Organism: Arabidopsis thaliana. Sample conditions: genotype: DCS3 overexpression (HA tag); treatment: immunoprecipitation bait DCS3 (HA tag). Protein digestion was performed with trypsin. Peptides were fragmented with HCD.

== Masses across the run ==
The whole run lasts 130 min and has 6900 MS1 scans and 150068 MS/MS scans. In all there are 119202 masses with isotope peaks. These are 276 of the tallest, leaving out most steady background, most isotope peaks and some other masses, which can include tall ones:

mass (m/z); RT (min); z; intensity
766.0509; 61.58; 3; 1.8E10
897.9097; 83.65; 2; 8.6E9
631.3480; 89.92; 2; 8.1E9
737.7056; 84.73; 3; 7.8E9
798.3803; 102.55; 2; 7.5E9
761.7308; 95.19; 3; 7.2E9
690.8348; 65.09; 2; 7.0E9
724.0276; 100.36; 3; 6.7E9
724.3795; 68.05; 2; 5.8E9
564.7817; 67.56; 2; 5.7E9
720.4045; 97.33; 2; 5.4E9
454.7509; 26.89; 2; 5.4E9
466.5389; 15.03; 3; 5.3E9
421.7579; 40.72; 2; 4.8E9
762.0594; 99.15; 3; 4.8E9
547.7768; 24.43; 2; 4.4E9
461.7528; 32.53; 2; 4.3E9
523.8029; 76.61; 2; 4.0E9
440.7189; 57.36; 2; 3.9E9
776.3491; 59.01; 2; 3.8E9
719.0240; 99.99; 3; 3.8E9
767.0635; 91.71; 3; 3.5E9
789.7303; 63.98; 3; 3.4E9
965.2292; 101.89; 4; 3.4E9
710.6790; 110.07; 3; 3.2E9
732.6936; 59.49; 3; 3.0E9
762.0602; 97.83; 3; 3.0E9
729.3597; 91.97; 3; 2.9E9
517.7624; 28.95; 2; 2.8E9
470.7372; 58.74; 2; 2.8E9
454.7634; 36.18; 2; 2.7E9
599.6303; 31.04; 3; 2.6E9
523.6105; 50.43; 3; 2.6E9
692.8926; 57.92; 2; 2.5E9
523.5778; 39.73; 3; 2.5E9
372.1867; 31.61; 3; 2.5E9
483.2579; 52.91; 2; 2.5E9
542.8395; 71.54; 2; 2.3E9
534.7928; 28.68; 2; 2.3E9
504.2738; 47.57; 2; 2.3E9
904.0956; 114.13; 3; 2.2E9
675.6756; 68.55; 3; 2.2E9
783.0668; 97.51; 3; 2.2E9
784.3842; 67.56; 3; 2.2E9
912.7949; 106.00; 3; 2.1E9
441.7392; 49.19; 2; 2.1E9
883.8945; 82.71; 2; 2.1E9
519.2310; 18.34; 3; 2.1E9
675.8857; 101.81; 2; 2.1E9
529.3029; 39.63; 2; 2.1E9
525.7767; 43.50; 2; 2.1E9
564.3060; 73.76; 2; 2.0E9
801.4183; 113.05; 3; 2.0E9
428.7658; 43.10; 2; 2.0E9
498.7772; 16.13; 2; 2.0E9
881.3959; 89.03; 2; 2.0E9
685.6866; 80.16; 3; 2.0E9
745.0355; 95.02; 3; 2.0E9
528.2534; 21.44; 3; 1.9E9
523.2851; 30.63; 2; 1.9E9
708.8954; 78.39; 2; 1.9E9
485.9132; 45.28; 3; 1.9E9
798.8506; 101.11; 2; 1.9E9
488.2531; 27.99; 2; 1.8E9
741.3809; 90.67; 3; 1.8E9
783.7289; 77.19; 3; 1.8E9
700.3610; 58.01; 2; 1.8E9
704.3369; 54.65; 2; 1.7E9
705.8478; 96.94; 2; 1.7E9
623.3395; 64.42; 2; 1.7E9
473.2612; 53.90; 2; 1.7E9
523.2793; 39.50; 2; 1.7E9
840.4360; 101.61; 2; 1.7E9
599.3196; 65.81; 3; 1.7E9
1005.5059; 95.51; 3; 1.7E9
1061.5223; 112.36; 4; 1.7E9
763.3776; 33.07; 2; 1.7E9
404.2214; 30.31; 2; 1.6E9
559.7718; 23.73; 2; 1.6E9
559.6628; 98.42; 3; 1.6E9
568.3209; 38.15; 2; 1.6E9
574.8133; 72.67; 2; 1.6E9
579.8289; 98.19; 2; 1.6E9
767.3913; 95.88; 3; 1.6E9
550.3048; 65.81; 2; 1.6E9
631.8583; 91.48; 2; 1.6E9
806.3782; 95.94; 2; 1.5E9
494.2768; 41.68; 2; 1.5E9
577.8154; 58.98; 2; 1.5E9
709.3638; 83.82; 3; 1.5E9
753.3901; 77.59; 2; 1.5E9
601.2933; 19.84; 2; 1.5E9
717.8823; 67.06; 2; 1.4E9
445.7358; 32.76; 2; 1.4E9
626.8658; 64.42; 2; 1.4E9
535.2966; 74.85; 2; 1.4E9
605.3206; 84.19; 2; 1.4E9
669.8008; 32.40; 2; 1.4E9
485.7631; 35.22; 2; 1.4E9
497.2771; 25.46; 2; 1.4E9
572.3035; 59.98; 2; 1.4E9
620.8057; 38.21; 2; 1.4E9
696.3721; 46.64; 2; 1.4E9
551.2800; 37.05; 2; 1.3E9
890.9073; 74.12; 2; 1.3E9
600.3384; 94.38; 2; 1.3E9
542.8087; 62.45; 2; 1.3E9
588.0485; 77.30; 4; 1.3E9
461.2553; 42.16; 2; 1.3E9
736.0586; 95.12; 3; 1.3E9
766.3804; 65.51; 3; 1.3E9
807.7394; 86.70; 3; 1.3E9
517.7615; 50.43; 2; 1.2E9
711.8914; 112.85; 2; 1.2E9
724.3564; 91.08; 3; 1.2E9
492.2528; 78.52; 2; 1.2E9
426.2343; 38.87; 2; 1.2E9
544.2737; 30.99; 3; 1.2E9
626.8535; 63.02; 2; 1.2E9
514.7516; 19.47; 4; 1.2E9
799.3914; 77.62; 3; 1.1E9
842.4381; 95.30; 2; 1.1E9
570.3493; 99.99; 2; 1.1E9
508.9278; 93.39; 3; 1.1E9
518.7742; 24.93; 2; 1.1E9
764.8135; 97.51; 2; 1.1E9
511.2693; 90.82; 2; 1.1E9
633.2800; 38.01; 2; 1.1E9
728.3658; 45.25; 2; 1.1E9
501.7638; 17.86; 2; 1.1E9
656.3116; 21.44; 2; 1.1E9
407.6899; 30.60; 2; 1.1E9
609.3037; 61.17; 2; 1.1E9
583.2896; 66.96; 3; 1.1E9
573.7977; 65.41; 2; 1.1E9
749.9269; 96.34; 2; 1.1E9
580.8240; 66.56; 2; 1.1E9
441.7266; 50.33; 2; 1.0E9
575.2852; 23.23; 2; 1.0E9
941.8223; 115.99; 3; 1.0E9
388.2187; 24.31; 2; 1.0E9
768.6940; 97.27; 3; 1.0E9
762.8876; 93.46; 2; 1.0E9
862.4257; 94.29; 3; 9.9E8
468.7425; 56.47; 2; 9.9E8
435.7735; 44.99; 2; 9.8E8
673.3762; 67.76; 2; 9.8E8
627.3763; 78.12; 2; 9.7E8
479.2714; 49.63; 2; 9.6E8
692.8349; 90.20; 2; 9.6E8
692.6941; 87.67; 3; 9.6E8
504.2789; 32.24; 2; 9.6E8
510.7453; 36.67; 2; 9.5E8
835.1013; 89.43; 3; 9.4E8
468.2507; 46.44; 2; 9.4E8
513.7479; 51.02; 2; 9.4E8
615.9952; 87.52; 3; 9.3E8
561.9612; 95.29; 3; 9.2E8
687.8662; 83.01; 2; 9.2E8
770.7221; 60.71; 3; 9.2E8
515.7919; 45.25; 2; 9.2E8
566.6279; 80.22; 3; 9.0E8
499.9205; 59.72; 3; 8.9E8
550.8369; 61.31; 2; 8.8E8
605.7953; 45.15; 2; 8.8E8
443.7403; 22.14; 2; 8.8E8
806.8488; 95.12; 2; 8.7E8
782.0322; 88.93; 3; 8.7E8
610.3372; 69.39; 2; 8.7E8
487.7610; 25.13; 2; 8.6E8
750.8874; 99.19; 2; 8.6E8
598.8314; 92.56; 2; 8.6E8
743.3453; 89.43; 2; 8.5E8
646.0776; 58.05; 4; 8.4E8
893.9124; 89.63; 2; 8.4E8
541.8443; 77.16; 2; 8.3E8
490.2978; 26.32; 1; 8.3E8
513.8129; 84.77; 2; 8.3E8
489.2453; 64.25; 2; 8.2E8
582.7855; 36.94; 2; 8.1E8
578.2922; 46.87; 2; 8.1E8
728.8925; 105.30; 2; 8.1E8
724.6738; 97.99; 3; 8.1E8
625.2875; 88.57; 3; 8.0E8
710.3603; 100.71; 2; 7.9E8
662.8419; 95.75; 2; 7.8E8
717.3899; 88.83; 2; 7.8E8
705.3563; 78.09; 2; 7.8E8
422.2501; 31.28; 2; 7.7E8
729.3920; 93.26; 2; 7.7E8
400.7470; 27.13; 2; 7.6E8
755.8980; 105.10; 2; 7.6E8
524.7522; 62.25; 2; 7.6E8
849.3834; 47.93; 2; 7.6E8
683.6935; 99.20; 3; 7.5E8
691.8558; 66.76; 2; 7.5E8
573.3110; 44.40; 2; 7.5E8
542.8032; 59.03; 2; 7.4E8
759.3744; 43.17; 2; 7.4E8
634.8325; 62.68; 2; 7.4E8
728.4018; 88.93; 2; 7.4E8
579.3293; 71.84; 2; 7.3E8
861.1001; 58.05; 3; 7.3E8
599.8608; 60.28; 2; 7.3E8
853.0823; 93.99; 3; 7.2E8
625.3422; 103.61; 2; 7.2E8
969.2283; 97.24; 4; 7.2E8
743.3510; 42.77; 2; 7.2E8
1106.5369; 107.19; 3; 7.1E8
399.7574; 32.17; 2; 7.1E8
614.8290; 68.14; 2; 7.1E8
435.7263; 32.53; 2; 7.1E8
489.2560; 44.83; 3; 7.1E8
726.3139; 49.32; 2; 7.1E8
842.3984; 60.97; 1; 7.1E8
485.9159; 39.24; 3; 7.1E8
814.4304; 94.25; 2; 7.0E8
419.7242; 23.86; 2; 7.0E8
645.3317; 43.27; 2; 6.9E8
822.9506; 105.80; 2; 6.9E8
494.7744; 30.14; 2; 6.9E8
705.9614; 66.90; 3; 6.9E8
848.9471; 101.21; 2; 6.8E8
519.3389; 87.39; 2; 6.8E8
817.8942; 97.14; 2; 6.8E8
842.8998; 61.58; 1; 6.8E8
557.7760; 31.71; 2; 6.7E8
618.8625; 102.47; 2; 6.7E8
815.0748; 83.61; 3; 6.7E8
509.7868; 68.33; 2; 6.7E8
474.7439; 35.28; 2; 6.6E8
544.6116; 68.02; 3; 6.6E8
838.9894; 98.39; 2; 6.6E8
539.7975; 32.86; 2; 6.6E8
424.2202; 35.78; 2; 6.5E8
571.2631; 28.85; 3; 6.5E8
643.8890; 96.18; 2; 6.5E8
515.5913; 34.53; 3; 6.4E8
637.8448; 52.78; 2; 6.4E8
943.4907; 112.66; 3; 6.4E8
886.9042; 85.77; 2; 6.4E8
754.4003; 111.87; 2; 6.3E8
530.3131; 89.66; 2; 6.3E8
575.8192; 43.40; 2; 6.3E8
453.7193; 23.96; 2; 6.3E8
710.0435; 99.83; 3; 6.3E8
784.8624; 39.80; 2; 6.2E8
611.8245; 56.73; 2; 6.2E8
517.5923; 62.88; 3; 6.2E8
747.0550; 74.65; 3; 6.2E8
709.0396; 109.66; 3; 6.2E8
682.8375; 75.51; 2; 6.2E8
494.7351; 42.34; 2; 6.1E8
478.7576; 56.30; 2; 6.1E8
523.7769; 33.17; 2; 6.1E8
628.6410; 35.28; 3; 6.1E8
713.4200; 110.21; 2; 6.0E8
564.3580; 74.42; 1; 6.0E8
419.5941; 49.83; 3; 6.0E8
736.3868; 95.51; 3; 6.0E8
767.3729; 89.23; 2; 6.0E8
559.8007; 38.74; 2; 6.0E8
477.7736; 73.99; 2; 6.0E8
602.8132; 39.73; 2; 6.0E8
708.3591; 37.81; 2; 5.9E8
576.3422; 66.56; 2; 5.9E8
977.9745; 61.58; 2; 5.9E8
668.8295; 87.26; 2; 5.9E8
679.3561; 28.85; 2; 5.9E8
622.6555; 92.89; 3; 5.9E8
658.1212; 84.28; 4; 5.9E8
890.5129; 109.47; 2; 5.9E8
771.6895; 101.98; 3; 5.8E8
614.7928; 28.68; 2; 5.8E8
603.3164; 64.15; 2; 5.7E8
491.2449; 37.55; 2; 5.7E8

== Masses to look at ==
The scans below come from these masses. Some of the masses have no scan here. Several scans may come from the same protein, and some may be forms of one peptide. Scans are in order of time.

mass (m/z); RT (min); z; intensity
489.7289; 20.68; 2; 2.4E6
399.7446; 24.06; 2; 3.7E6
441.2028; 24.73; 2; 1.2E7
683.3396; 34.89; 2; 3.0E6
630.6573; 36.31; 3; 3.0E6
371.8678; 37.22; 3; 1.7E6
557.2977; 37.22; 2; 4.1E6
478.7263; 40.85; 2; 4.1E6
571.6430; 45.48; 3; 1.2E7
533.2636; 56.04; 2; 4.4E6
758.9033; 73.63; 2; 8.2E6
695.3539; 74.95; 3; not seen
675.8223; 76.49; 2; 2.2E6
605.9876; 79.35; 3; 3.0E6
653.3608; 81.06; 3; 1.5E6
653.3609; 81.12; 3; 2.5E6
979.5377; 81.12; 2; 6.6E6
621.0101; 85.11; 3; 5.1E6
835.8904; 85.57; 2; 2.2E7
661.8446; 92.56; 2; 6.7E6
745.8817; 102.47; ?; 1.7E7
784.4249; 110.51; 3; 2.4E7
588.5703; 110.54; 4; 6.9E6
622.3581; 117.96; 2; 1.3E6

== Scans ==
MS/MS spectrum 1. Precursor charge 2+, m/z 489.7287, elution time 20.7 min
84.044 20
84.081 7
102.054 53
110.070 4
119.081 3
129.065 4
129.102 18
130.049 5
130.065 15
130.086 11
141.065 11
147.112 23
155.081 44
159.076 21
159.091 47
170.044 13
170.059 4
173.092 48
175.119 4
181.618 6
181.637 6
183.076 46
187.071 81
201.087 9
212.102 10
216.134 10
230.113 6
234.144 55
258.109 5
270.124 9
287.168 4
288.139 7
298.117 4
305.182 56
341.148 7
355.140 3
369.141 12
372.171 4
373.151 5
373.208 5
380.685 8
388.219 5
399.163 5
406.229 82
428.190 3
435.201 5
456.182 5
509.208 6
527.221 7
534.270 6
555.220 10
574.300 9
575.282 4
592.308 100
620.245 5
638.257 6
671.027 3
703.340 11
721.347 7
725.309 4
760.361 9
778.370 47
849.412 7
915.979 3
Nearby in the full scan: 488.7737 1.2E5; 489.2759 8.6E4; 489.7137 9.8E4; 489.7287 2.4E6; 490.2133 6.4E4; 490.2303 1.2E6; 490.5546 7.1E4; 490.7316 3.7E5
Peak identities:
147.112	y_1
234.144	y_2
305.182	y_3
406.229	y_4
592.308	y_5
721.347	y_6
778.370	y_7
849.412	y_8
201.087	b_2
258.109	b_3
129.102	y_1-H2O
130.086	y_1-NH3
216.134	y_2-H2O
287.168	y_3-H2O
388.219	y_4-H2O
574.300	y_5-H2O
575.282	y_5-NH3
703.340	y_6-H2O
760.361	y_7-H2O
380.685	y_7-H2O²⁺
183.076	b_2-H2O
369.141	b_4-H2O
555.220	b_5-H2O
102.054	a_1
173.092	a_2
230.113	a_3
129.065	internal AG
141.065	internal AS-H2O
159.076	internal AS
187.071	internal GE
355.140	internal GEW-H2O
373.151	internal GEW
84.044	E-H2O immonium
84.081	K-NH3 immonium
159.091	W immonium
Best hit: EAGEWTASK (99%)
Protein: Uncharacterized protein F17J6.9 (F17J6.9, Q9C6Q0)

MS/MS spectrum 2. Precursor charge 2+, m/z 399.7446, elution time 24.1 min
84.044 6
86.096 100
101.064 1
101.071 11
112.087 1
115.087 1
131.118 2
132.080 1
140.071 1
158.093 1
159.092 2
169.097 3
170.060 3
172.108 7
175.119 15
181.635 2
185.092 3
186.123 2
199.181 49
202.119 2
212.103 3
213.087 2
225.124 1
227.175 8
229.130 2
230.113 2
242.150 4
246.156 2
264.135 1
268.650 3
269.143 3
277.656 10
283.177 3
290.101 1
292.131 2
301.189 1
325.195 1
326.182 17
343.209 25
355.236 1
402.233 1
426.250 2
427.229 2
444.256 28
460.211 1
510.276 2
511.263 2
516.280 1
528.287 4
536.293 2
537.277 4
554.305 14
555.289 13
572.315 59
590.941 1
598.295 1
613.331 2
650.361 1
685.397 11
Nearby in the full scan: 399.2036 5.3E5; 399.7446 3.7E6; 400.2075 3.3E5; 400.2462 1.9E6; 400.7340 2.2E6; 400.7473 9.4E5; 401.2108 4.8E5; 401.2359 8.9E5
Peak identities:
175.119	y_1
246.156	y_2
343.209	y_3
444.256	y_4
572.315	y_5
685.397	y_6
227.175	b_2
355.236	b_3
158.093	y_1-NH3
229.130	y_2-NH3
326.182	y_3-NH3
426.250	y_4-H2O
427.229	y_4-NH3
554.305	y_5-H2O
555.289	y_5-NH3
277.656	y_5-H2O²⁺
199.181	a_2
169.097	internal PA
202.119	internal QT-CO
212.103	internal QT-H2O
230.113	internal QT
242.150	internal LQ
84.044	Q-NH3 immonium
86.096	L/I immonium
101.071	Q immonium
112.087	R-NH3 immonium
Best hit: LLQTPAR (99%)
Protein: tryptophan synthase (AXX17_At5g35860, A0A178UFQ0)

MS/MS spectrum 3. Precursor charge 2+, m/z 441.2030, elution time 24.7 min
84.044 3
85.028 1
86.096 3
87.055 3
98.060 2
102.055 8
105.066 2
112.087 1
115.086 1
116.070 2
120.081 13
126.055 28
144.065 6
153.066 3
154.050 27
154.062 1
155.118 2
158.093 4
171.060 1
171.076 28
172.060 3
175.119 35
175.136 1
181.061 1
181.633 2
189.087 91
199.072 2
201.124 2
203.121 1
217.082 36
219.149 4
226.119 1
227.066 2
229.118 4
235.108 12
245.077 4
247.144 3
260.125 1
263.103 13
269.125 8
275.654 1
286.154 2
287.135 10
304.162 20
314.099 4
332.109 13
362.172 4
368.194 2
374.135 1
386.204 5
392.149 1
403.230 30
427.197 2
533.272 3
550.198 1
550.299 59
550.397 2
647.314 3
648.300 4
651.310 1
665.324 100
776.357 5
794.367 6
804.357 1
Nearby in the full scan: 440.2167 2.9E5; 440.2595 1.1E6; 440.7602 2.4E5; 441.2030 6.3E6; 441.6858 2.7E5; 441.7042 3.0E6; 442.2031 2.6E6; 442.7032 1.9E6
Peak identities:
175.119	y_1
304.162	y_2
403.230	y_3
550.299	y_4
275.654	y_4²⁺
665.324	y_5
794.367	y_6
217.082	b_2
332.109	b_3
158.093	y_1-NH3
286.154	y_2-H2O
287.135	y_2-NH3
386.204	y_3-NH3
533.272	y_4-NH3
647.314	y_5-H2O
648.300	y_5-NH3
776.357	y_6-H2O
199.072	b_2-H2O
314.099	b_3-H2O
189.087	a_2
201.124	internal VE-CO
219.149	internal FV-CO
227.066	internal ED-H2O
229.118	internal VE
235.108	internal DF-CO
245.077	internal ED
247.144	internal FV
263.103	internal DF
362.172	internal DFV
374.135	internal EDF-H2O
392.149	internal EDF
84.044	E-H2O immonium
102.055	E immonium
112.087	R-NH3 immonium
120.081	F immonium
Best hit: SEDFVER (99%)
Protein: Uncharacterized protein F17J6.9 (F17J6.9, Q9C6Q0)

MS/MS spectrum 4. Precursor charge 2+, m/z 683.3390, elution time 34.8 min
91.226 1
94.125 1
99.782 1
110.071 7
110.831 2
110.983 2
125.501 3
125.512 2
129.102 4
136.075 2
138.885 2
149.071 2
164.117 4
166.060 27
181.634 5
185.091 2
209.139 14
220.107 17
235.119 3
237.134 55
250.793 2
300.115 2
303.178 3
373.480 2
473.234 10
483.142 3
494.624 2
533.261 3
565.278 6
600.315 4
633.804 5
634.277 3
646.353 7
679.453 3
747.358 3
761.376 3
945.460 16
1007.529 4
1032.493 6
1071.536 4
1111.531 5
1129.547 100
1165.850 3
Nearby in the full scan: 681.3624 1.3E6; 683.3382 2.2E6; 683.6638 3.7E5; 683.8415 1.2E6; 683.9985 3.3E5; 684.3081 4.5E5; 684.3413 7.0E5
Peak identities:
303.178	y_3
533.261	y_5
646.353	y_6
761.376	y_7
945.460	y_9
473.234	y_9²⁺
1032.493	y_10
1129.547	y_11
565.278	y_11²⁺
633.804	y_12²⁺
237.134	b_2
1111.531	y_11-H2O
209.139	a_2
185.091	internal PS
235.119	internal HP
110.071	H immonium
Best hit: VHPSPSDLTEAGR (99%)
Protein: tryptophan synthase (AXX17_At5g35860, A0A178UFQ0)

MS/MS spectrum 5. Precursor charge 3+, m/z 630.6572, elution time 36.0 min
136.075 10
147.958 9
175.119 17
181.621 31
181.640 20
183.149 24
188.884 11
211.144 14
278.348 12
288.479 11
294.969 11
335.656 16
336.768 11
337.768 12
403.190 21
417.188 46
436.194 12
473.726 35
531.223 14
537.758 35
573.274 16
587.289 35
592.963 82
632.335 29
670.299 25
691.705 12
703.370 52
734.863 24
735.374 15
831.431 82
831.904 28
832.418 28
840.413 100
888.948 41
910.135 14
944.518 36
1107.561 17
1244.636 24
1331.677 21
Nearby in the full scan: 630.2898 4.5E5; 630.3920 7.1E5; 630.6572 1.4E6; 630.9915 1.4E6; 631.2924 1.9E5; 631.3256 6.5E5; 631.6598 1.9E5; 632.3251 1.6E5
Peak identities:
175.119	y_1
632.335	y_5
703.370	y_6
831.431	y_7
944.518	y_8
1107.561	y_9
1244.636	y_10
1331.677	y_11
734.863	y_12²⁺
840.413	y_14²⁺
888.948	y_15²⁺
592.963	y_15³⁺
211.144	b_2
473.726	b_8²⁺
831.904	y_14-NH3²⁺
183.149	a_2
436.194	internal PNHS
670.299	internal PPNHSH
136.075	Y immonium
Best hit: IPPNHSHYLQAQELSR (99%)
Protein: Uncharacterized protein F17J6.9 (F17J6.9, Q9C6Q0)

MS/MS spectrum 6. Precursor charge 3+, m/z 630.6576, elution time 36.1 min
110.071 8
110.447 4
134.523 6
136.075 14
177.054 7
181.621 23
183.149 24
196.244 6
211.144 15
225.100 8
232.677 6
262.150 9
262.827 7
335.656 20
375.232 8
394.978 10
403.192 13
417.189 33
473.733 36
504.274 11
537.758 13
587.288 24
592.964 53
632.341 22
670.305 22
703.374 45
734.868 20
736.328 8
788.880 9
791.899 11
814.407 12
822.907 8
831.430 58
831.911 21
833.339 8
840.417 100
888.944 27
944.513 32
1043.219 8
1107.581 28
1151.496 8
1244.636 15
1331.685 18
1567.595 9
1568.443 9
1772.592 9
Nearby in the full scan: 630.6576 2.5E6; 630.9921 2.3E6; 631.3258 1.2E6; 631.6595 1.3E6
The same precursor as scan 5 and at about the same time. Shared peaks include that scan's y_8, y_9, y_10, y_11, y_12²⁺, y_14²⁺, y_15²⁺ and y_15³⁺.
Peak identities:
262.150	y_2
375.232	y_3
504.274	y_4
632.341	y_5
703.374	y_6
831.430	y_7
944.513	y_8
1107.581	y_9
1244.636	y_10
1331.685	y_11
734.868	y_12²⁺
791.899	y_13²⁺
840.417	y_14²⁺
888.944	y_15²⁺
592.964	y_15³⁺
211.144	b_2
473.733	b_8²⁺
814.407	y_7-NH3
831.911	y_14-NH3²⁺
183.149	a_2
225.100	internal HS
670.305	internal PPNHSH
110.071	H immonium
136.075	Y immonium
Best hit: IPPNHSHYLQAQELSR (99%)
Protein: Uncharacterized protein F17J6.9 (F17J6.9, Q9C6Q0)

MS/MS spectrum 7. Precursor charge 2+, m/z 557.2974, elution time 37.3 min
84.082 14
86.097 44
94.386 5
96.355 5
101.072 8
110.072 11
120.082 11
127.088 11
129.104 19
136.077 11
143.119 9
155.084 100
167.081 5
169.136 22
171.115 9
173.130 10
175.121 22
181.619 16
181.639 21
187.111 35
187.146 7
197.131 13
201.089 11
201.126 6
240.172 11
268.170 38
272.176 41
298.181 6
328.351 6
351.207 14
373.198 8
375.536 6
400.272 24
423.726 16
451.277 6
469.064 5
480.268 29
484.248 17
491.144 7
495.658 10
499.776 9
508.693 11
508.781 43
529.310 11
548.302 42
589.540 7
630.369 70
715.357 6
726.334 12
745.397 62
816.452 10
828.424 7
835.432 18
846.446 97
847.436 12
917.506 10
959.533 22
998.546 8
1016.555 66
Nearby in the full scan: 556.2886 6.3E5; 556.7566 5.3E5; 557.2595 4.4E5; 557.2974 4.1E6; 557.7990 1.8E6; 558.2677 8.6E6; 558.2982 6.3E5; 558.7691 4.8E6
Peak identities:
175.121	y_1
272.176	y_2
400.272	y_3
529.310	y_4
630.369	y_5
745.397	y_6
373.198	y_6²⁺
846.446	y_7
423.726	y_7²⁺
959.533	y_8
480.268	y_8²⁺
1016.555	y_9
508.781	y_9²⁺
155.084	b_2
268.170	b_3
484.248	b_5
828.424	y_7-H2O
998.546	y_9-H2O
499.776	y_9-H2O²⁺
351.207	b_4-H2O
127.088	a_2
240.172	a_3
548.302	precursor-H2O²⁺
143.119	internal GL-CO
171.115	internal GL
84.082	K-NH3 immonium
86.097	L/I immonium
Best hit: PGLTDTEKPR (99%)
Protein: Small ribosomal subunit protein eS6y (RPS6B, P51430) (or a close relative)

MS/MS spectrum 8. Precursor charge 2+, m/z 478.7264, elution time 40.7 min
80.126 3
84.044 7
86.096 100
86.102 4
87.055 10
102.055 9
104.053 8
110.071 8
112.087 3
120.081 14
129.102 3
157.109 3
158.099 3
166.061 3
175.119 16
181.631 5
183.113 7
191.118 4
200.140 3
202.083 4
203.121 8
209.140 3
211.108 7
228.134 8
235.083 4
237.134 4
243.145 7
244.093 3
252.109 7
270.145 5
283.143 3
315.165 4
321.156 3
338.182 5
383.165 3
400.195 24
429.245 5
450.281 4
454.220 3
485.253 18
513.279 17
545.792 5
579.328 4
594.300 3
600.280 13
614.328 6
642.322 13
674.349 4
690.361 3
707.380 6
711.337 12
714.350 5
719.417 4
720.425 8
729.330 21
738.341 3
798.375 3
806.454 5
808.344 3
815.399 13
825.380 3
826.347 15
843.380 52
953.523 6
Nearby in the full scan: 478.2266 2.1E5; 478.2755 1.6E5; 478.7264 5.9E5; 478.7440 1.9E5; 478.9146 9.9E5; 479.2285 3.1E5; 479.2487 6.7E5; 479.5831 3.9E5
Peak identities:
175.119	y_1
338.182	y_2
485.253	y_3
600.280	y_4
729.330	y_5
843.380	y_6
228.134	b_2
157.109	y_1-H2O
321.156	y_2-NH3
826.347	y_6-NH3
211.108	b_2-NH3
200.140	a_2
244.093	internal NE
84.044	E-H2O immonium
86.096	L/I immonium
87.055	N immonium
102.055	E immonium
112.087	R-NH3 immonium
120.081	F immonium
Best hit: INEDFYR (99%)
Protein: Endoplasmic reticulum vesicle transporter protein (At1g22200, A0A178WAG4)

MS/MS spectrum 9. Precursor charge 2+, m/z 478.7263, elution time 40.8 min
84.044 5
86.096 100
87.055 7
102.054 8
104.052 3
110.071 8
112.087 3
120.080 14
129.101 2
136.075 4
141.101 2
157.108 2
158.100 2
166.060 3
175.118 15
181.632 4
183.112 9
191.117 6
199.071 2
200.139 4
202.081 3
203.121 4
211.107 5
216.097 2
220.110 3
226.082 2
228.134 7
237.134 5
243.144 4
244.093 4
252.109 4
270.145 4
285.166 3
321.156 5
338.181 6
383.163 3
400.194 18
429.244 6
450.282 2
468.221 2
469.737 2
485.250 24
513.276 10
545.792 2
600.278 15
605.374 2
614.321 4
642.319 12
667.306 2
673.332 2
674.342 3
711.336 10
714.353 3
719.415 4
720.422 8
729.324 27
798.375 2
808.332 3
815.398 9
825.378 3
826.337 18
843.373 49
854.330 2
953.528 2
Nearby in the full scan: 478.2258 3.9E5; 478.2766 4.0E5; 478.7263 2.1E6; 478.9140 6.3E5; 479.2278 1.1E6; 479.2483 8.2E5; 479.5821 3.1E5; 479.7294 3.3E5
Same precursor as scan 8 and at about the same time. The peaks in common include scan 8's b_2, y_1, y_2, y_3, y_4 and y_5.
Peak identities:
175.118	y_1
338.181	y_2
485.250	y_3
600.278	y_4
729.324	y_5
228.134	b_2
157.108	y_1-H2O
321.156	y_2-NH3
468.221	y_3-NH3
826.337	y_6-NH3
211.107	b_2-NH3
200.139	a_2
216.097	internal NE-CO
226.082	internal NE-H2O
244.093	internal NE
84.044	E-H2O immonium
86.096	L/I immonium
87.055	N immonium
102.054	E immonium
112.087	R-NH3 immonium
120.080	F immonium
136.075	Y immonium
Best hit: INEDFYR (99%)
Protein: Endoplasmic reticulum vesicle transporter protein (At1g22200, A0A178WAG4)

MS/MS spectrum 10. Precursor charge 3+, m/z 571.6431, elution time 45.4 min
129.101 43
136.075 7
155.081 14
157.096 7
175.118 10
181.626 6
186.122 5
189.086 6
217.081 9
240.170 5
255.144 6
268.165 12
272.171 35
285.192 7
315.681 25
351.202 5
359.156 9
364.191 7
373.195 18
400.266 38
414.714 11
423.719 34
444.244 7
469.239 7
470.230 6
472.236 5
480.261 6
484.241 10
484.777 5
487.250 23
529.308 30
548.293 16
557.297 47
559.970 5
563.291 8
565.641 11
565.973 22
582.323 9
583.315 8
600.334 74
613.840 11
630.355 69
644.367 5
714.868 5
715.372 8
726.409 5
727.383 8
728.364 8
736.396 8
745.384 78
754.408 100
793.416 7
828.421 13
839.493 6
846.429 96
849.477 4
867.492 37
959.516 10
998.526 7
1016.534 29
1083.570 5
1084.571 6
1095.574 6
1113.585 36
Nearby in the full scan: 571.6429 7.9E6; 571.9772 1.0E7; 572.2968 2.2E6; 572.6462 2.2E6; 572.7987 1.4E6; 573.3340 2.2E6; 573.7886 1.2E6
Relative to scan 7, this peptide measures about 599.33 Da heavier. Recurring here: scan 7's y_5, y_6, y_6²⁺, y_7, y_7²⁺, y_8, y_8²⁺ and y_9. Moved by the same mass: scan 7's b_2 to 754.408 (b_8 here), b_3 to 867.492 (b_9 here), b_5 to 1083.570 (b_11 here).
Peak identities:
175.118	y_1
272.171	y_2
400.266	y_3
529.308	y_4
630.355	y_5
315.681	y_5²⁺
745.384	y_6
373.195	y_6²⁺
846.429	y_7
423.719	y_7²⁺
959.516	y_8
480.261	y_8²⁺
1016.534	y_9
1113.585	y_10
557.297	y_10²⁺
613.840	y_11²⁺
714.868	y_13²⁺
186.122	b_2
285.192	b_3
487.250	b_5
600.334	b_6
754.408	b_8
867.492	b_9
484.777	b_10²⁺
1083.570	b_11
255.144	y_2-NH3
364.191	y_6-H2O²⁺
828.421	y_7-H2O
414.714	y_7-H2O²⁺
998.526	y_9-H2O
1095.574	y_10-H2O
548.293	y_10-H2O²⁺
268.165	b_3-NH3
469.239	b_5-H2O
582.323	b_6-H2O
736.396	b_8-H2O
849.477	b_9-H2O
726.409	a_8
839.493	a_9
565.641	precursor-H2O³⁺
565.973	precursor-NH3³⁺
129.101	internal GV-CO
155.081	internal PG
157.096	internal GV
189.086	internal TD-CO
217.081	internal TD
359.156	internal GVSD
484.241	internal PGLTD
715.372	y_13²⁺+i
1084.571	b_11+i
Best hit: KGVSDLPGLTDTEKPR (99%)
Protein: Small ribosomal subunit protein eS6y (RPS6B, P51430)

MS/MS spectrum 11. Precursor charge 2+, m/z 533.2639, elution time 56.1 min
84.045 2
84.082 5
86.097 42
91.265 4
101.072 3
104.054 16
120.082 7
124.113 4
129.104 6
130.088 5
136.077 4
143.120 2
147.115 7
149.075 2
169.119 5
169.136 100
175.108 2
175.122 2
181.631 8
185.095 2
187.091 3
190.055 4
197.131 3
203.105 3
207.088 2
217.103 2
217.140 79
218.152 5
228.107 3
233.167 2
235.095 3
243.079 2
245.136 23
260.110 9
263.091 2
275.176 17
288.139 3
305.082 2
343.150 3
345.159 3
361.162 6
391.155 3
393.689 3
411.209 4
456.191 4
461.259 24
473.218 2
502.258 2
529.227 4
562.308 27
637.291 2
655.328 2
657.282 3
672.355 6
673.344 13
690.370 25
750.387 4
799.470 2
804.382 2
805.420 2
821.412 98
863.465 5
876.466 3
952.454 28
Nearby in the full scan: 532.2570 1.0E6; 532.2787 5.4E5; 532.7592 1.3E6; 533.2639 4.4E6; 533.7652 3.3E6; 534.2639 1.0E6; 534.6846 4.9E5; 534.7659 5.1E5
Peak identities:
147.115	y_1
218.152	y_2
275.176	y_3
461.259	y_4
562.308	y_5
690.370	y_6
821.412	y_7
411.209	y_7²⁺
952.454	y_8
245.136	b_2
129.104	y_1-H2O
130.088	y_1-NH3
672.355	y_6-H2O
673.344	y_6-NH3
804.382	y_7-NH3
217.140	a_2
235.095	internal MM-CO
260.110	internal MQ
263.091	internal MM
288.139	internal TW
343.150	internal MQT-H2O
345.159	internal TWG
361.162	internal MQT
391.155	internal MMQ
84.045	Q-NH3 immonium
84.082	K-NH3 immonium
86.097	L/I immonium
101.072	Q immonium
104.054	M immonium
Best hit: LMMQTWGAK (99%)
Protein: tryptophan synthase (AXX17_At5g35860, A0A178UFQ0)

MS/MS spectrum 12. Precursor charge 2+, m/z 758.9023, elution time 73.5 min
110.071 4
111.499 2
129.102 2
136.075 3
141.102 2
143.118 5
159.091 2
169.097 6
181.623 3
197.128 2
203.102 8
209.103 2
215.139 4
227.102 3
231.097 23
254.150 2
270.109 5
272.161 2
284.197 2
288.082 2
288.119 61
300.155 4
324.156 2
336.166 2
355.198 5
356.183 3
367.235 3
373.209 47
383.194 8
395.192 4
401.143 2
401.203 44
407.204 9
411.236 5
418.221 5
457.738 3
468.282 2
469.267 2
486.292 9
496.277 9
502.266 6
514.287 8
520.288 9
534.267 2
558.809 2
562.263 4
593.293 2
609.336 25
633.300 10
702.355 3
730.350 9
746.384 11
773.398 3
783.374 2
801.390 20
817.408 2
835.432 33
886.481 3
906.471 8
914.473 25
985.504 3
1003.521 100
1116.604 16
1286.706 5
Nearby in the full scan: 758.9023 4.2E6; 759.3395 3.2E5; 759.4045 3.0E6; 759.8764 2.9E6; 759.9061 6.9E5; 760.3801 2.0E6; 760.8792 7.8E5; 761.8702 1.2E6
Peak identities:
411.236	y_4
609.336	y_6
835.432	y_8
418.221	y_8²⁺
906.471	y_9
1003.521	y_10
502.266	y_10²⁺
1116.604	y_11
558.809	y_11²⁺
1286.706	y_13
231.097	b_2
288.119	b_3
401.203	b_4
514.287	b_5
985.504	y_10-H2O
270.109	b_3-H2O
383.194	b_4-H2O
496.277	b_5-H2O
203.102	a_2
373.209	a_4
486.292	a_5
141.102	internal PA-CO
169.097	internal PA
209.103	internal HA
227.102	internal PE
284.197	internal GII
300.155	internal EGI
324.156	internal PEP
336.166	internal PTH
395.192	internal PAPE
407.204	internal PTHA
520.288	internal PTHAI
562.263	internal PEPTH
593.293	internal PAPEPT
633.300	internal PEPTHA
110.071	H immonium
Best hit: TEGIIPAPEPTHAIA (99%)
Protein: tryptophan synthase (AXX17_At5g35860, A0A178UFQ0)

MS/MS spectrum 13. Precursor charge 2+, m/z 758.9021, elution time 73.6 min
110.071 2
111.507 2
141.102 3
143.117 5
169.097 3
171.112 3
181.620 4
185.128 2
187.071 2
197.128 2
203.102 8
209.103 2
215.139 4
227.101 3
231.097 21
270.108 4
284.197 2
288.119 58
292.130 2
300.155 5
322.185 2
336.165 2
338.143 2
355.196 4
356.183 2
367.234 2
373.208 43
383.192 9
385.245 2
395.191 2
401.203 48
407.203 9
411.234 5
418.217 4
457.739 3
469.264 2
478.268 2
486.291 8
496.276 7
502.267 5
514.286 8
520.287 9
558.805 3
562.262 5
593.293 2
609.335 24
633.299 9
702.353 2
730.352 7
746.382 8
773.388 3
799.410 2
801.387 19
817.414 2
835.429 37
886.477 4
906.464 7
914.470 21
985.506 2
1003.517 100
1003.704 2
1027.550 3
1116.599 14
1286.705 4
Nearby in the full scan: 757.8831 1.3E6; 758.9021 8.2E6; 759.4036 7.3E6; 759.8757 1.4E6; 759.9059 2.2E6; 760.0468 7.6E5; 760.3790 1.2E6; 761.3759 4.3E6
Same precursor as scan 12 and at about the same time. The peaks in common include scan 12's y_8, y_8²⁺, y_9, y_10, y_10²⁺, y_11, y_11²⁺ and y_13.
Peak identities:
411.234	y_4
609.335	y_6
835.429	y_8
418.217	y_8²⁺
906.464	y_9
1003.517	y_10
502.267	y_10²⁺
1116.599	y_11
558.805	y_11²⁺
1286.705	y_13
231.097	b_2
288.119	b_3
401.203	b_4
514.286	b_5
185.128	y_2-H2O
817.414	y_8-H2O
985.506	y_10-H2O
270.108	b_3-H2O
383.192	b_4-H2O
496.276	b_5-H2O
203.102	a_2
373.208	a_4
486.291	a_5
141.102	internal PA-CO
143.117	internal GI-CO
169.097	internal PA
171.112	internal GI
187.071	internal EG
209.103	internal HA
227.101	internal PE
284.197	internal GII
300.155	internal EGI
322.185	internal HAI
336.165	internal PTH
395.191	internal PAPE
407.203	internal PTHA
520.287	internal PTHAI
562.262	internal PEPTH
593.293	internal PAPEPT
633.299	internal PEPTHA
110.071	H immonium
Best hit: TEGIIPAPEPTHAIA (99%)
Protein: tryptophan synthase (AXX17_At5g35860, A0A178UFQ0)

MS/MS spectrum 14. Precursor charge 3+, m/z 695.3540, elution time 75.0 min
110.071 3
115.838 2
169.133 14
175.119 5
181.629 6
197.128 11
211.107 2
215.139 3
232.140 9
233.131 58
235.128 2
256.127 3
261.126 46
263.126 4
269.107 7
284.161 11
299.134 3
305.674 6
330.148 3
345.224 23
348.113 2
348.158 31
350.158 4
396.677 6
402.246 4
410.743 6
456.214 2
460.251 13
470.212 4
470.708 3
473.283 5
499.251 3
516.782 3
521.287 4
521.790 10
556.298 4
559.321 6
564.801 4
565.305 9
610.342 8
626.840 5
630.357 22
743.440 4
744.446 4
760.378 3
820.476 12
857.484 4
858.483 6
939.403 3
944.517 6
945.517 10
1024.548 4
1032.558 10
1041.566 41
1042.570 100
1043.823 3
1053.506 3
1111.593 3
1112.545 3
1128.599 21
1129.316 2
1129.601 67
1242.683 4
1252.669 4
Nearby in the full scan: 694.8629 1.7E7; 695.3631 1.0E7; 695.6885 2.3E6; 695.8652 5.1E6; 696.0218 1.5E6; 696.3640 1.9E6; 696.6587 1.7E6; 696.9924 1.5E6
Peak identities:
175.119	y_1
345.224	y_3
402.246	y_4
473.283	y_5
610.342	y_6
305.674	y_6²⁺
820.476	y_8
410.743	y_8²⁺
1032.558	y_10
516.782	y_10²⁺
269.107	b_2
396.677	b_7²⁺
470.212	b_8²⁺
110.071	H immonium
Best hit: MHTLGHDFIPDPIHAGGLR (99%)
Protein: tryptophan synthase (AXX17_At5g35860, A0A178UFQ0)
Apparently also in the isolation window: M(+15.99)ISPSNIAVDIGR [z=2] - y_2 232.140, b_2 261.126, b_3 348.158, y_4 460.251, y_5 559.321, y_6 630.357, y_7 743.440, y_8 857.484, y_9 944.517, y_10 1041.566, y_11 1128.599

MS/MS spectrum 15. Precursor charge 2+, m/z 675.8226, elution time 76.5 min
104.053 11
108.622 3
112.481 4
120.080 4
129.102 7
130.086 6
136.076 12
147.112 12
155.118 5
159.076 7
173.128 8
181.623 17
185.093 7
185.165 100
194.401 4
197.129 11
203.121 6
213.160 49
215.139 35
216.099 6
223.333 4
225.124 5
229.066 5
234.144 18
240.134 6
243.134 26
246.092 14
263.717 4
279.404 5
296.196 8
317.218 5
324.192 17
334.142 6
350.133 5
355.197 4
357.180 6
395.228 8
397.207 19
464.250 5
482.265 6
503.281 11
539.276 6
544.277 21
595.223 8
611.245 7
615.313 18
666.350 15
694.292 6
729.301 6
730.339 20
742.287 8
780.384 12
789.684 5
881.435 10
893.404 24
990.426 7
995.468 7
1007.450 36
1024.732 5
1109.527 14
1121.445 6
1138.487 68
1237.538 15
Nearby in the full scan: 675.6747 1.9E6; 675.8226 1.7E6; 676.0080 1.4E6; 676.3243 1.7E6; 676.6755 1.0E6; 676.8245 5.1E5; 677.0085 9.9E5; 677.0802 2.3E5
Peak identities:
147.112	y_1
234.144	y_2
397.207	y_3
544.277	y_4
615.313	y_5
730.339	y_6
893.404	y_7
1007.450	y_8
1138.487	y_9
213.160	b_2
129.102	y_1-H2O
130.086	y_1-NH3
990.426	y_8-NH3
185.165	a_2
246.092	internal MN
334.142	internal DAF
350.133	internal YDA
104.053	M immonium
120.080	F immonium
136.076	Y immonium
Best hit: IVMNYDAFYSK (99%)
Protein: Uncharacterized protein F17J6.9 (F17J6.9, Q9C6Q0)

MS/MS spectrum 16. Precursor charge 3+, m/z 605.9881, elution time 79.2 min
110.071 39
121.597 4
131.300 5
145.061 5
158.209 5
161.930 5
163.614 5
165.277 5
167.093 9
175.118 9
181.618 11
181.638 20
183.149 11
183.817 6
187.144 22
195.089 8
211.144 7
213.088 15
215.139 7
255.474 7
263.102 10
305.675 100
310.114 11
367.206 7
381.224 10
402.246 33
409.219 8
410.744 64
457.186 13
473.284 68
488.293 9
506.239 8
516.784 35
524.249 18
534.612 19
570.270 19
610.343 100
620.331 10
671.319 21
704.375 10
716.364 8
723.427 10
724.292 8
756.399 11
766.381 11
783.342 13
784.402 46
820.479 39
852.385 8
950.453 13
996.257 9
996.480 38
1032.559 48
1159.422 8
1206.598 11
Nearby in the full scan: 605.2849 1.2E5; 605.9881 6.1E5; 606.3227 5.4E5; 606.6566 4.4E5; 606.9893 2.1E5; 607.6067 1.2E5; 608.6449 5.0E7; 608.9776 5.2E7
Against scan 14, the neutral mass is about 268.10 Da lighter. Recurring here: that scan's y_4, y_5, y_6, y_6²⁺, y_8, y_8²⁺, y_10 and y_10²⁺.
Peak identities:
175.118	y_1
402.246	y_4
473.284	y_5
610.343	y_6
305.675	y_6²⁺
723.427	y_7
820.479	y_8
410.744	y_8²⁺
1032.559	y_10
516.784	y_10²⁺
704.375	y_13²⁺
534.612	y_15³⁺
215.139	b_2
409.219	b_4
524.249	b_5
671.319	b_6
784.402	b_7
996.480	b_9
506.239	b_5-H2O
187.144	a_2
381.224	a_4
756.399	a_7
167.093	internal GH-CO
183.149	internal IP-CO
195.089	internal GH
211.144	internal IP
213.088	internal PD
263.102	internal DF
310.114	internal GHD
457.186	internal GHDF
110.071	H immonium
Best hit: TLGHDFIPDPIHAGGLR (99%)
Protein: tryptophan synthase (AXX17_At5g35860, A0A178UFQ0)

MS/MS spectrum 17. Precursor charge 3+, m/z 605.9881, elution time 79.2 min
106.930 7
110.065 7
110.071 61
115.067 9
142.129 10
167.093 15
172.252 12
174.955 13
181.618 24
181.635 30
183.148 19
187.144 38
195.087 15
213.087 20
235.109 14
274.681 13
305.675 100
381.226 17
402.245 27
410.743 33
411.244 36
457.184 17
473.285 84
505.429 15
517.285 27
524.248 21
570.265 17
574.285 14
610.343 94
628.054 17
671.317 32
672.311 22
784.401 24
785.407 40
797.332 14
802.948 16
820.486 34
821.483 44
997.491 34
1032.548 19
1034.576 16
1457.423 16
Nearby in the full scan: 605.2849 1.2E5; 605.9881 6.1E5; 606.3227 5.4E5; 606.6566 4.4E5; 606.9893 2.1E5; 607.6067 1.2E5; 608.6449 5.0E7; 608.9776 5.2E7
Same precursor as scan 16 and at about the same time. Shared peaks include that scan's b_6, b_7, y_4, y_5, y_6, y_6²⁺, y_8 and y_8²⁺.
Peak identities:
402.245	y_4
473.285	y_5
610.343	y_6
305.675	y_6²⁺
820.486	y_8
410.743	y_8²⁺
524.248	b_5
671.317	b_6
784.401	b_7
187.144	a_2
167.093	internal GH-CO
195.087	internal GH
213.087	internal PD
457.184	internal GHDF
110.071	H immonium
Best hit: TLGHDFIPDPIHAGGLR (90%)
Protein: tryptophan synthase (AXX17_At5g35860, A0A178UFQ0)

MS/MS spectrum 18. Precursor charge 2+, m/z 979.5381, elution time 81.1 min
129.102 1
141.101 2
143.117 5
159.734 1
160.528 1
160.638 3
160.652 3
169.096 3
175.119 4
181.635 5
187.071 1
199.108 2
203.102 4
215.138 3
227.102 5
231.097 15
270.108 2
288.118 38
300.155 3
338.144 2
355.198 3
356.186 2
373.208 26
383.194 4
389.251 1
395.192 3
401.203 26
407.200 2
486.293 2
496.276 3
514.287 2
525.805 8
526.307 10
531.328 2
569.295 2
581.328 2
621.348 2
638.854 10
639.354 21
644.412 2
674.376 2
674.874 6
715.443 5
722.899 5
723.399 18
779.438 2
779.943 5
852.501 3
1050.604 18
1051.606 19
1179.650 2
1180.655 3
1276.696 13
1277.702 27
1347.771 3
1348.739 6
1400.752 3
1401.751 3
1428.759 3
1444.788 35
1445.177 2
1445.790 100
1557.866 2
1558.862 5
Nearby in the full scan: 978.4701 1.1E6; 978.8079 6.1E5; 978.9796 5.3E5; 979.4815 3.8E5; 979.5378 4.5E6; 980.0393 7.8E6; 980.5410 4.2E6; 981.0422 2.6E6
Against scan 12, the neutral mass is about 441.27 Da heavier. Recurring here: that scan's b_2, b_3, b_4 and b_5. Shifted by that mass, divided by the ion's charge: scan 12's y_4 to 852.501 (y_8 here), y_6 to 1050.604 (y_10 here), y_8 to 1276.696 (y_12 here), y_8²⁺ to 638.854 (y_12²⁺ here), y_10 to 1444.788 (y_14 here).
Peak identities:
175.119	y_1
389.251	y_3
531.328	y_5
644.412	y_6
715.443	y_7
852.501	y_8
1050.604	y_10
525.805	y_10²⁺
1179.650	y_11
1276.696	y_12
638.854	y_12²⁺
674.376	y_13²⁺
1444.788	y_14
722.899	y_14²⁺
1557.866	y_15
231.097	b_2
288.118	b_3
401.203	b_4
514.287	b_5
779.438	b_8
581.328	y_11-H2O²⁺
270.108	b_3-H2O
383.194	b_4-H2O
496.276	b_5-H2O
203.102	a_2
373.208	a_4
486.293	a_5
141.101	internal PA-CO
169.096	internal PA
187.071	internal EG
199.108	internal PT
215.138	internal TI
227.102	internal PE
300.155	internal EGI
395.192	internal PAPE
526.307	y_10²⁺+i
1051.606	y_10+i
1180.655	y_11+i
Best hit: TEGIIPAPEPTHAIAATIR (99%)
Protein: tryptophan synthase (AXX17_At5g35860, A0A178UFQ0)

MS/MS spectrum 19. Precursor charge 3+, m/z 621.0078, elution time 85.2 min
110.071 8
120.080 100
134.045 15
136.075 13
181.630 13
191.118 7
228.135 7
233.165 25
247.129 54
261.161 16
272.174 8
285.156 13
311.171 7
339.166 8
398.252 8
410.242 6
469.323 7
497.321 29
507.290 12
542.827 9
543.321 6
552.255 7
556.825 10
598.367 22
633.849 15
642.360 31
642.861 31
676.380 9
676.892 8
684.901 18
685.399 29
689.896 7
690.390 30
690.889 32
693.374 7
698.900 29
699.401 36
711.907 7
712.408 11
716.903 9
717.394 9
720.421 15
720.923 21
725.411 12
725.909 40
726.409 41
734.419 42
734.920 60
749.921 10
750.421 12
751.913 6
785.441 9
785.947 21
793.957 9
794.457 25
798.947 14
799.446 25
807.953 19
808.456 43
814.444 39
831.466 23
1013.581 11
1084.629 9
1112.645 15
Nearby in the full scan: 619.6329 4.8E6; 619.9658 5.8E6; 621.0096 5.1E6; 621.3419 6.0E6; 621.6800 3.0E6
Peak identities: no assignments
Best hit: unidentified

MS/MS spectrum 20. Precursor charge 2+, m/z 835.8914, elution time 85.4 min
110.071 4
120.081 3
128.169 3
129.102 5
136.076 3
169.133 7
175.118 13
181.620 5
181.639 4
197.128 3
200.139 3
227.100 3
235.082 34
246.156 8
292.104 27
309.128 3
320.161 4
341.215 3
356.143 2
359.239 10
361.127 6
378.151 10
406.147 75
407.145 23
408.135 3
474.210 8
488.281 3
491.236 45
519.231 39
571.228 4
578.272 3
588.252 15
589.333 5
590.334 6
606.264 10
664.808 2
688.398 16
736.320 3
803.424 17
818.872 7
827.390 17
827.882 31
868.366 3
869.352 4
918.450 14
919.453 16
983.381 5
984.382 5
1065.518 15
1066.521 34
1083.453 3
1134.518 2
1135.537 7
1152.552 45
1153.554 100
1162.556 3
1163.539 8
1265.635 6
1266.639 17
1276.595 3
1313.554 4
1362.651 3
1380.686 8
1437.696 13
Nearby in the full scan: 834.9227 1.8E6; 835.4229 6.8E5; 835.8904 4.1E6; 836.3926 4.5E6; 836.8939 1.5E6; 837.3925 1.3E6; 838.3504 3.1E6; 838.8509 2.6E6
Peak identities:
175.118	y_1
246.156	y_2
359.239	y_3
488.281	y_4
589.333	y_5
688.398	y_6
803.424	y_7
918.450	y_8
1065.518	y_9
1152.552	y_10
1265.635	y_11
1362.651	y_12
309.128	b_3
406.147	b_4
519.231	b_5
606.264	b_6
983.381	b_9
235.082	b_2-NH3
292.104	b_3-NH3
588.252	b_6-H2O
378.151	a_4
491.236	a_5
110.071	H immonium
120.081	F immonium
984.382	b_9+i
Best hit: HNGN(-17.03)ISFDDVTEIAR (45%); HN(-17.03)GNISFDDVTEIAR (30%)
Protein: Large ribosomal subunit protein uL11z (RPL12A, P50883) (or a close relative), if the peptide is right

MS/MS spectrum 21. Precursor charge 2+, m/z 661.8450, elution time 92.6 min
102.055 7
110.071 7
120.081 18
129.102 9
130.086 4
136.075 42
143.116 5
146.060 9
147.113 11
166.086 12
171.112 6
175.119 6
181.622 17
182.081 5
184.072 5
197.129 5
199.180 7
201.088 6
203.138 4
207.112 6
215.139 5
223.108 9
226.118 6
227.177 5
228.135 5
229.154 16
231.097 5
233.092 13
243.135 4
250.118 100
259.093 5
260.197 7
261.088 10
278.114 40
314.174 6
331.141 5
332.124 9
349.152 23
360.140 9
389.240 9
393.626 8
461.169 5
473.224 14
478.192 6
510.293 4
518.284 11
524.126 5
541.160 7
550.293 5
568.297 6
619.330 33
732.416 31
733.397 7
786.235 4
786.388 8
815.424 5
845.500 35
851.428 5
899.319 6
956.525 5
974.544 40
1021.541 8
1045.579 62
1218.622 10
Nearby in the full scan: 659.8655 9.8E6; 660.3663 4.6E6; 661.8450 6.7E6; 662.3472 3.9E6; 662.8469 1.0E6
Peak identities:
147.113	y_1
260.197	y_2
389.240	y_3
518.284	y_4
619.330	y_5
732.416	y_6
845.500	y_7
974.544	y_8
1045.579	y_9
278.114	b_2
349.152	b_3
478.192	b_4
129.102	y_1-H2O
130.086	y_1-NH3
956.525	y_8-H2O
261.088	b_2-NH3
331.141	b_3-H2O
332.124	b_3-NH3
461.169	b_4-NH3
250.118	a_2
197.129	internal LT-H2O
199.180	internal LL-CO
201.088	internal AE
215.139	internal LT
227.177	internal LL
231.097	internal TE
243.135	internal EL
259.093	internal EE
314.174	internal AEL
360.140	internal TEE
473.224	internal LTEE
102.055	E immonium
136.075	Y immonium
Best hit: NYAELLTEELK (99%)
Protein: Uncharacterized protein (AN1_LOCUS9683, A0A654EY68)

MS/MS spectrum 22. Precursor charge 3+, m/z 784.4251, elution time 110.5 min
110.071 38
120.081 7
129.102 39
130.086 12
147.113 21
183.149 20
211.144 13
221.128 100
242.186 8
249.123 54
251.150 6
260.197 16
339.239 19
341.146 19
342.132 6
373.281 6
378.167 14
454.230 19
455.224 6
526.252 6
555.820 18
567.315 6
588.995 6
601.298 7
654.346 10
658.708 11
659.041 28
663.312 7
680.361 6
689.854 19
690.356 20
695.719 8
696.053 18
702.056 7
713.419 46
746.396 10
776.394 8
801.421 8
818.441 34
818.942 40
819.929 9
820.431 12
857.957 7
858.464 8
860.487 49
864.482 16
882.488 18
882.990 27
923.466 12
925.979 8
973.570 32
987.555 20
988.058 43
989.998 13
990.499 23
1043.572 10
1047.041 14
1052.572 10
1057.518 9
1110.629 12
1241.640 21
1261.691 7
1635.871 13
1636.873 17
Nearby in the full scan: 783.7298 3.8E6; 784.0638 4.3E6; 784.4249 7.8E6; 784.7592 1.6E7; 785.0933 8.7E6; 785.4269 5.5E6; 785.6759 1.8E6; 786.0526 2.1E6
Peak identities:
147.113	y_1
260.197	y_2
373.281	y_3
713.419	y_6
860.487	y_7
973.570	y_8
1110.629	y_9
555.820	y_9²⁺
1635.871	y_14
818.441	y_14²⁺
882.488	y_15²⁺
987.555	y_17²⁺
658.708	y_17³⁺
249.123	b_2
378.167	b_3
1057.518	b_9
1241.640	b_11
689.854	b_12²⁺
746.396	b_13²⁺
819.929	b_14²⁺
989.998	b_17²⁺
129.102	y_1-H2O
130.086	y_1-NH3
242.186	y_2-H2O
1043.572	y_18-NH3²⁺
221.128	a_2
183.149	internal PI-CO
211.144	internal PI
251.150	internal HL
339.239	internal PIK
341.146	internal PNE
342.132	internal PED
454.230	internal PNEL
526.252	internal PEDLA
567.315	internal PNELI
663.312	internal PEDLAH
680.361	internal PIKPED
110.071	H immonium
120.081	F immonium
690.356	b_12²⁺+i
818.942	y_14²⁺+i
820.431	b_14²⁺+i
882.990	y_15²⁺+i
988.058	y_17²⁺+i
990.499	b_17²⁺+i
1636.873	y_14+i
Best hit: TFEPIKPEDLAHLFPNELIK (99%)
Protein: tryptophan synthase (AXX17_At5g35860, A0A178UFQ0)

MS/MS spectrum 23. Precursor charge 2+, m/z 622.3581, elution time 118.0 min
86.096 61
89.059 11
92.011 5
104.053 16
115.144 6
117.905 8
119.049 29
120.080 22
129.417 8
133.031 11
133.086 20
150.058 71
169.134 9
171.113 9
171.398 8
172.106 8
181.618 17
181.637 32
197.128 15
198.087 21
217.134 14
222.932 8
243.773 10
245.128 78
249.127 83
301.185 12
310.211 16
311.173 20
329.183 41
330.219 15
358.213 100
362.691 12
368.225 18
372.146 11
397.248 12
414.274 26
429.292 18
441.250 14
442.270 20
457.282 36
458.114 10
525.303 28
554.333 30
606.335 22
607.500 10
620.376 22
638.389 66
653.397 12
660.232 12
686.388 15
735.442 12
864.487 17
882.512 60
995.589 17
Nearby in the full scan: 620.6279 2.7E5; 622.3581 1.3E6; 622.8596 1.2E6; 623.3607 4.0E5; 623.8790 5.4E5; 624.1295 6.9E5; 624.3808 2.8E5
Peak identities:
150.058	y_1
249.127	y_2
606.335	y_5
171.113	b_2
329.183	b_4
442.270	b_5
638.389	b_7
735.442	b_8
882.512	b_9
995.589	b_10
311.173	b_4-H2O
620.376	b_7-H2O
414.274	a_5
169.134	internal PV-CO
197.128	internal PV
217.134	internal PF-CO
245.128	internal PF
310.211	internal LPV
358.213	internal PFI
441.250	internal PVPF
457.282	internal VPFI
554.333	internal PVPFI
86.096	L/I immonium
104.053	M immonium
120.080	F immonium
Best hit: IGSALPVPFIVM (99%)
Protein: Uncharacterized protein F17J6.9 (F17J6.9, Q9C6Q0)

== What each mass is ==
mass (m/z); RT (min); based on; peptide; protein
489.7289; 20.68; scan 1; EAGEWTASK; F17J6.9
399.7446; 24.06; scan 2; LLQTPAR; tryptophan synthase (A0A178UFQ0)
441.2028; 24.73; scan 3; SEDFVER; F17J6.9
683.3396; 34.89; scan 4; VHPSPSDLTEAGR; tryptophan synthase (A0A178UFQ0)
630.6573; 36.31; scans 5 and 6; IPPNHSHYLQAQELSR; F17J6.9
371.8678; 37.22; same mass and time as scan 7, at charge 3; PGLTDTEKPR; RPS6B (or a close relative)
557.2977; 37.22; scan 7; PGLTDTEKPR; RPS6B (or a close relative)
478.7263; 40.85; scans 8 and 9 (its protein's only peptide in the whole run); INEDFYR; Endoplasmic reticulum vesicle transporter protein (A0A178WAG4) (rests on one peptide)
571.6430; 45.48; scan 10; KGVSDLPGLTDTEKPR; RPS6B
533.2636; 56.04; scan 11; LMMQTWGAK; tryptophan synthase (A0A178UFQ0)
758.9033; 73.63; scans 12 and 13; TEGIIPAPEPTHAIA; tryptophan synthase (A0A178UFQ0)
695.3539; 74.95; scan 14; MHTLGHDFIPDPIHAGGLR; tryptophan synthase (A0A178UFQ0)
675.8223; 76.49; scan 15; IVMNYDAFYSK; F17J6.9
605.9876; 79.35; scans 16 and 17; TLGHDFIPDPIHAGGLR; tryptophan synthase (A0A178UFQ0)
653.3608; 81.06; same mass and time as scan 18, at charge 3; TEGIIPAPEPTHAIAATIR; tryptophan synthase (A0A178UFQ0)
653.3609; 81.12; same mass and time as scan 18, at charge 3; TEGIIPAPEPTHAIAATIR; tryptophan synthase (A0A178UFQ0)
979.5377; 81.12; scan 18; TEGIIPAPEPTHAIAATIR; tryptophan synthase (A0A178UFQ0)
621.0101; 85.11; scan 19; unknown; -
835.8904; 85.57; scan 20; HNGN(-17.03)ISFDDVTEIAR (only a guess); RPL12A (or a close relative), if the peptide is right
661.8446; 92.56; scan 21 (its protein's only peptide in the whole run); NYAELLTEELK; Uncharacterized protein (A0A654EY68) (rests on one peptide)
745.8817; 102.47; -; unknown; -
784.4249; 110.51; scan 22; TFEPIKPEDLAHLFPNELIK; tryptophan synthase (A0A178UFQ0)
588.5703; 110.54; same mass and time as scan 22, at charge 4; TFEPIKPEDLAHLFPNELIK; tryptophan synthase (A0A178UFQ0)
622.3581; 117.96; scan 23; IGSALPVPFIVM; F17J6.9

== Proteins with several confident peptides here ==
- Scans 1, 3, 5, 6, 15 and 23: 5 peptides of Uncharacterized protein F17J6.9 (F17J6.9, Q9C6Q0). These scans cover residues 61-67, 99-114, 155-163 and 221-240 of its 675 residues.
- Scans 2, 4, 11, 12, 13, 14, 16, 17, 18 and 22: 8 peptides of tryptophan synthase (AXX17_At5g35860, A0A178UFQ0). These scans cover residues 90-109, 145-151, 226-247, 375-393 and 430-448 of its 506 residues.
- Scans 7 and 10: 2 peptides of Small ribosomal subunit protein eS6y (RPS6B, P51430). These scans cover residues 118-133 of its 249 residues. 1 of the peptides could also come from a close relative.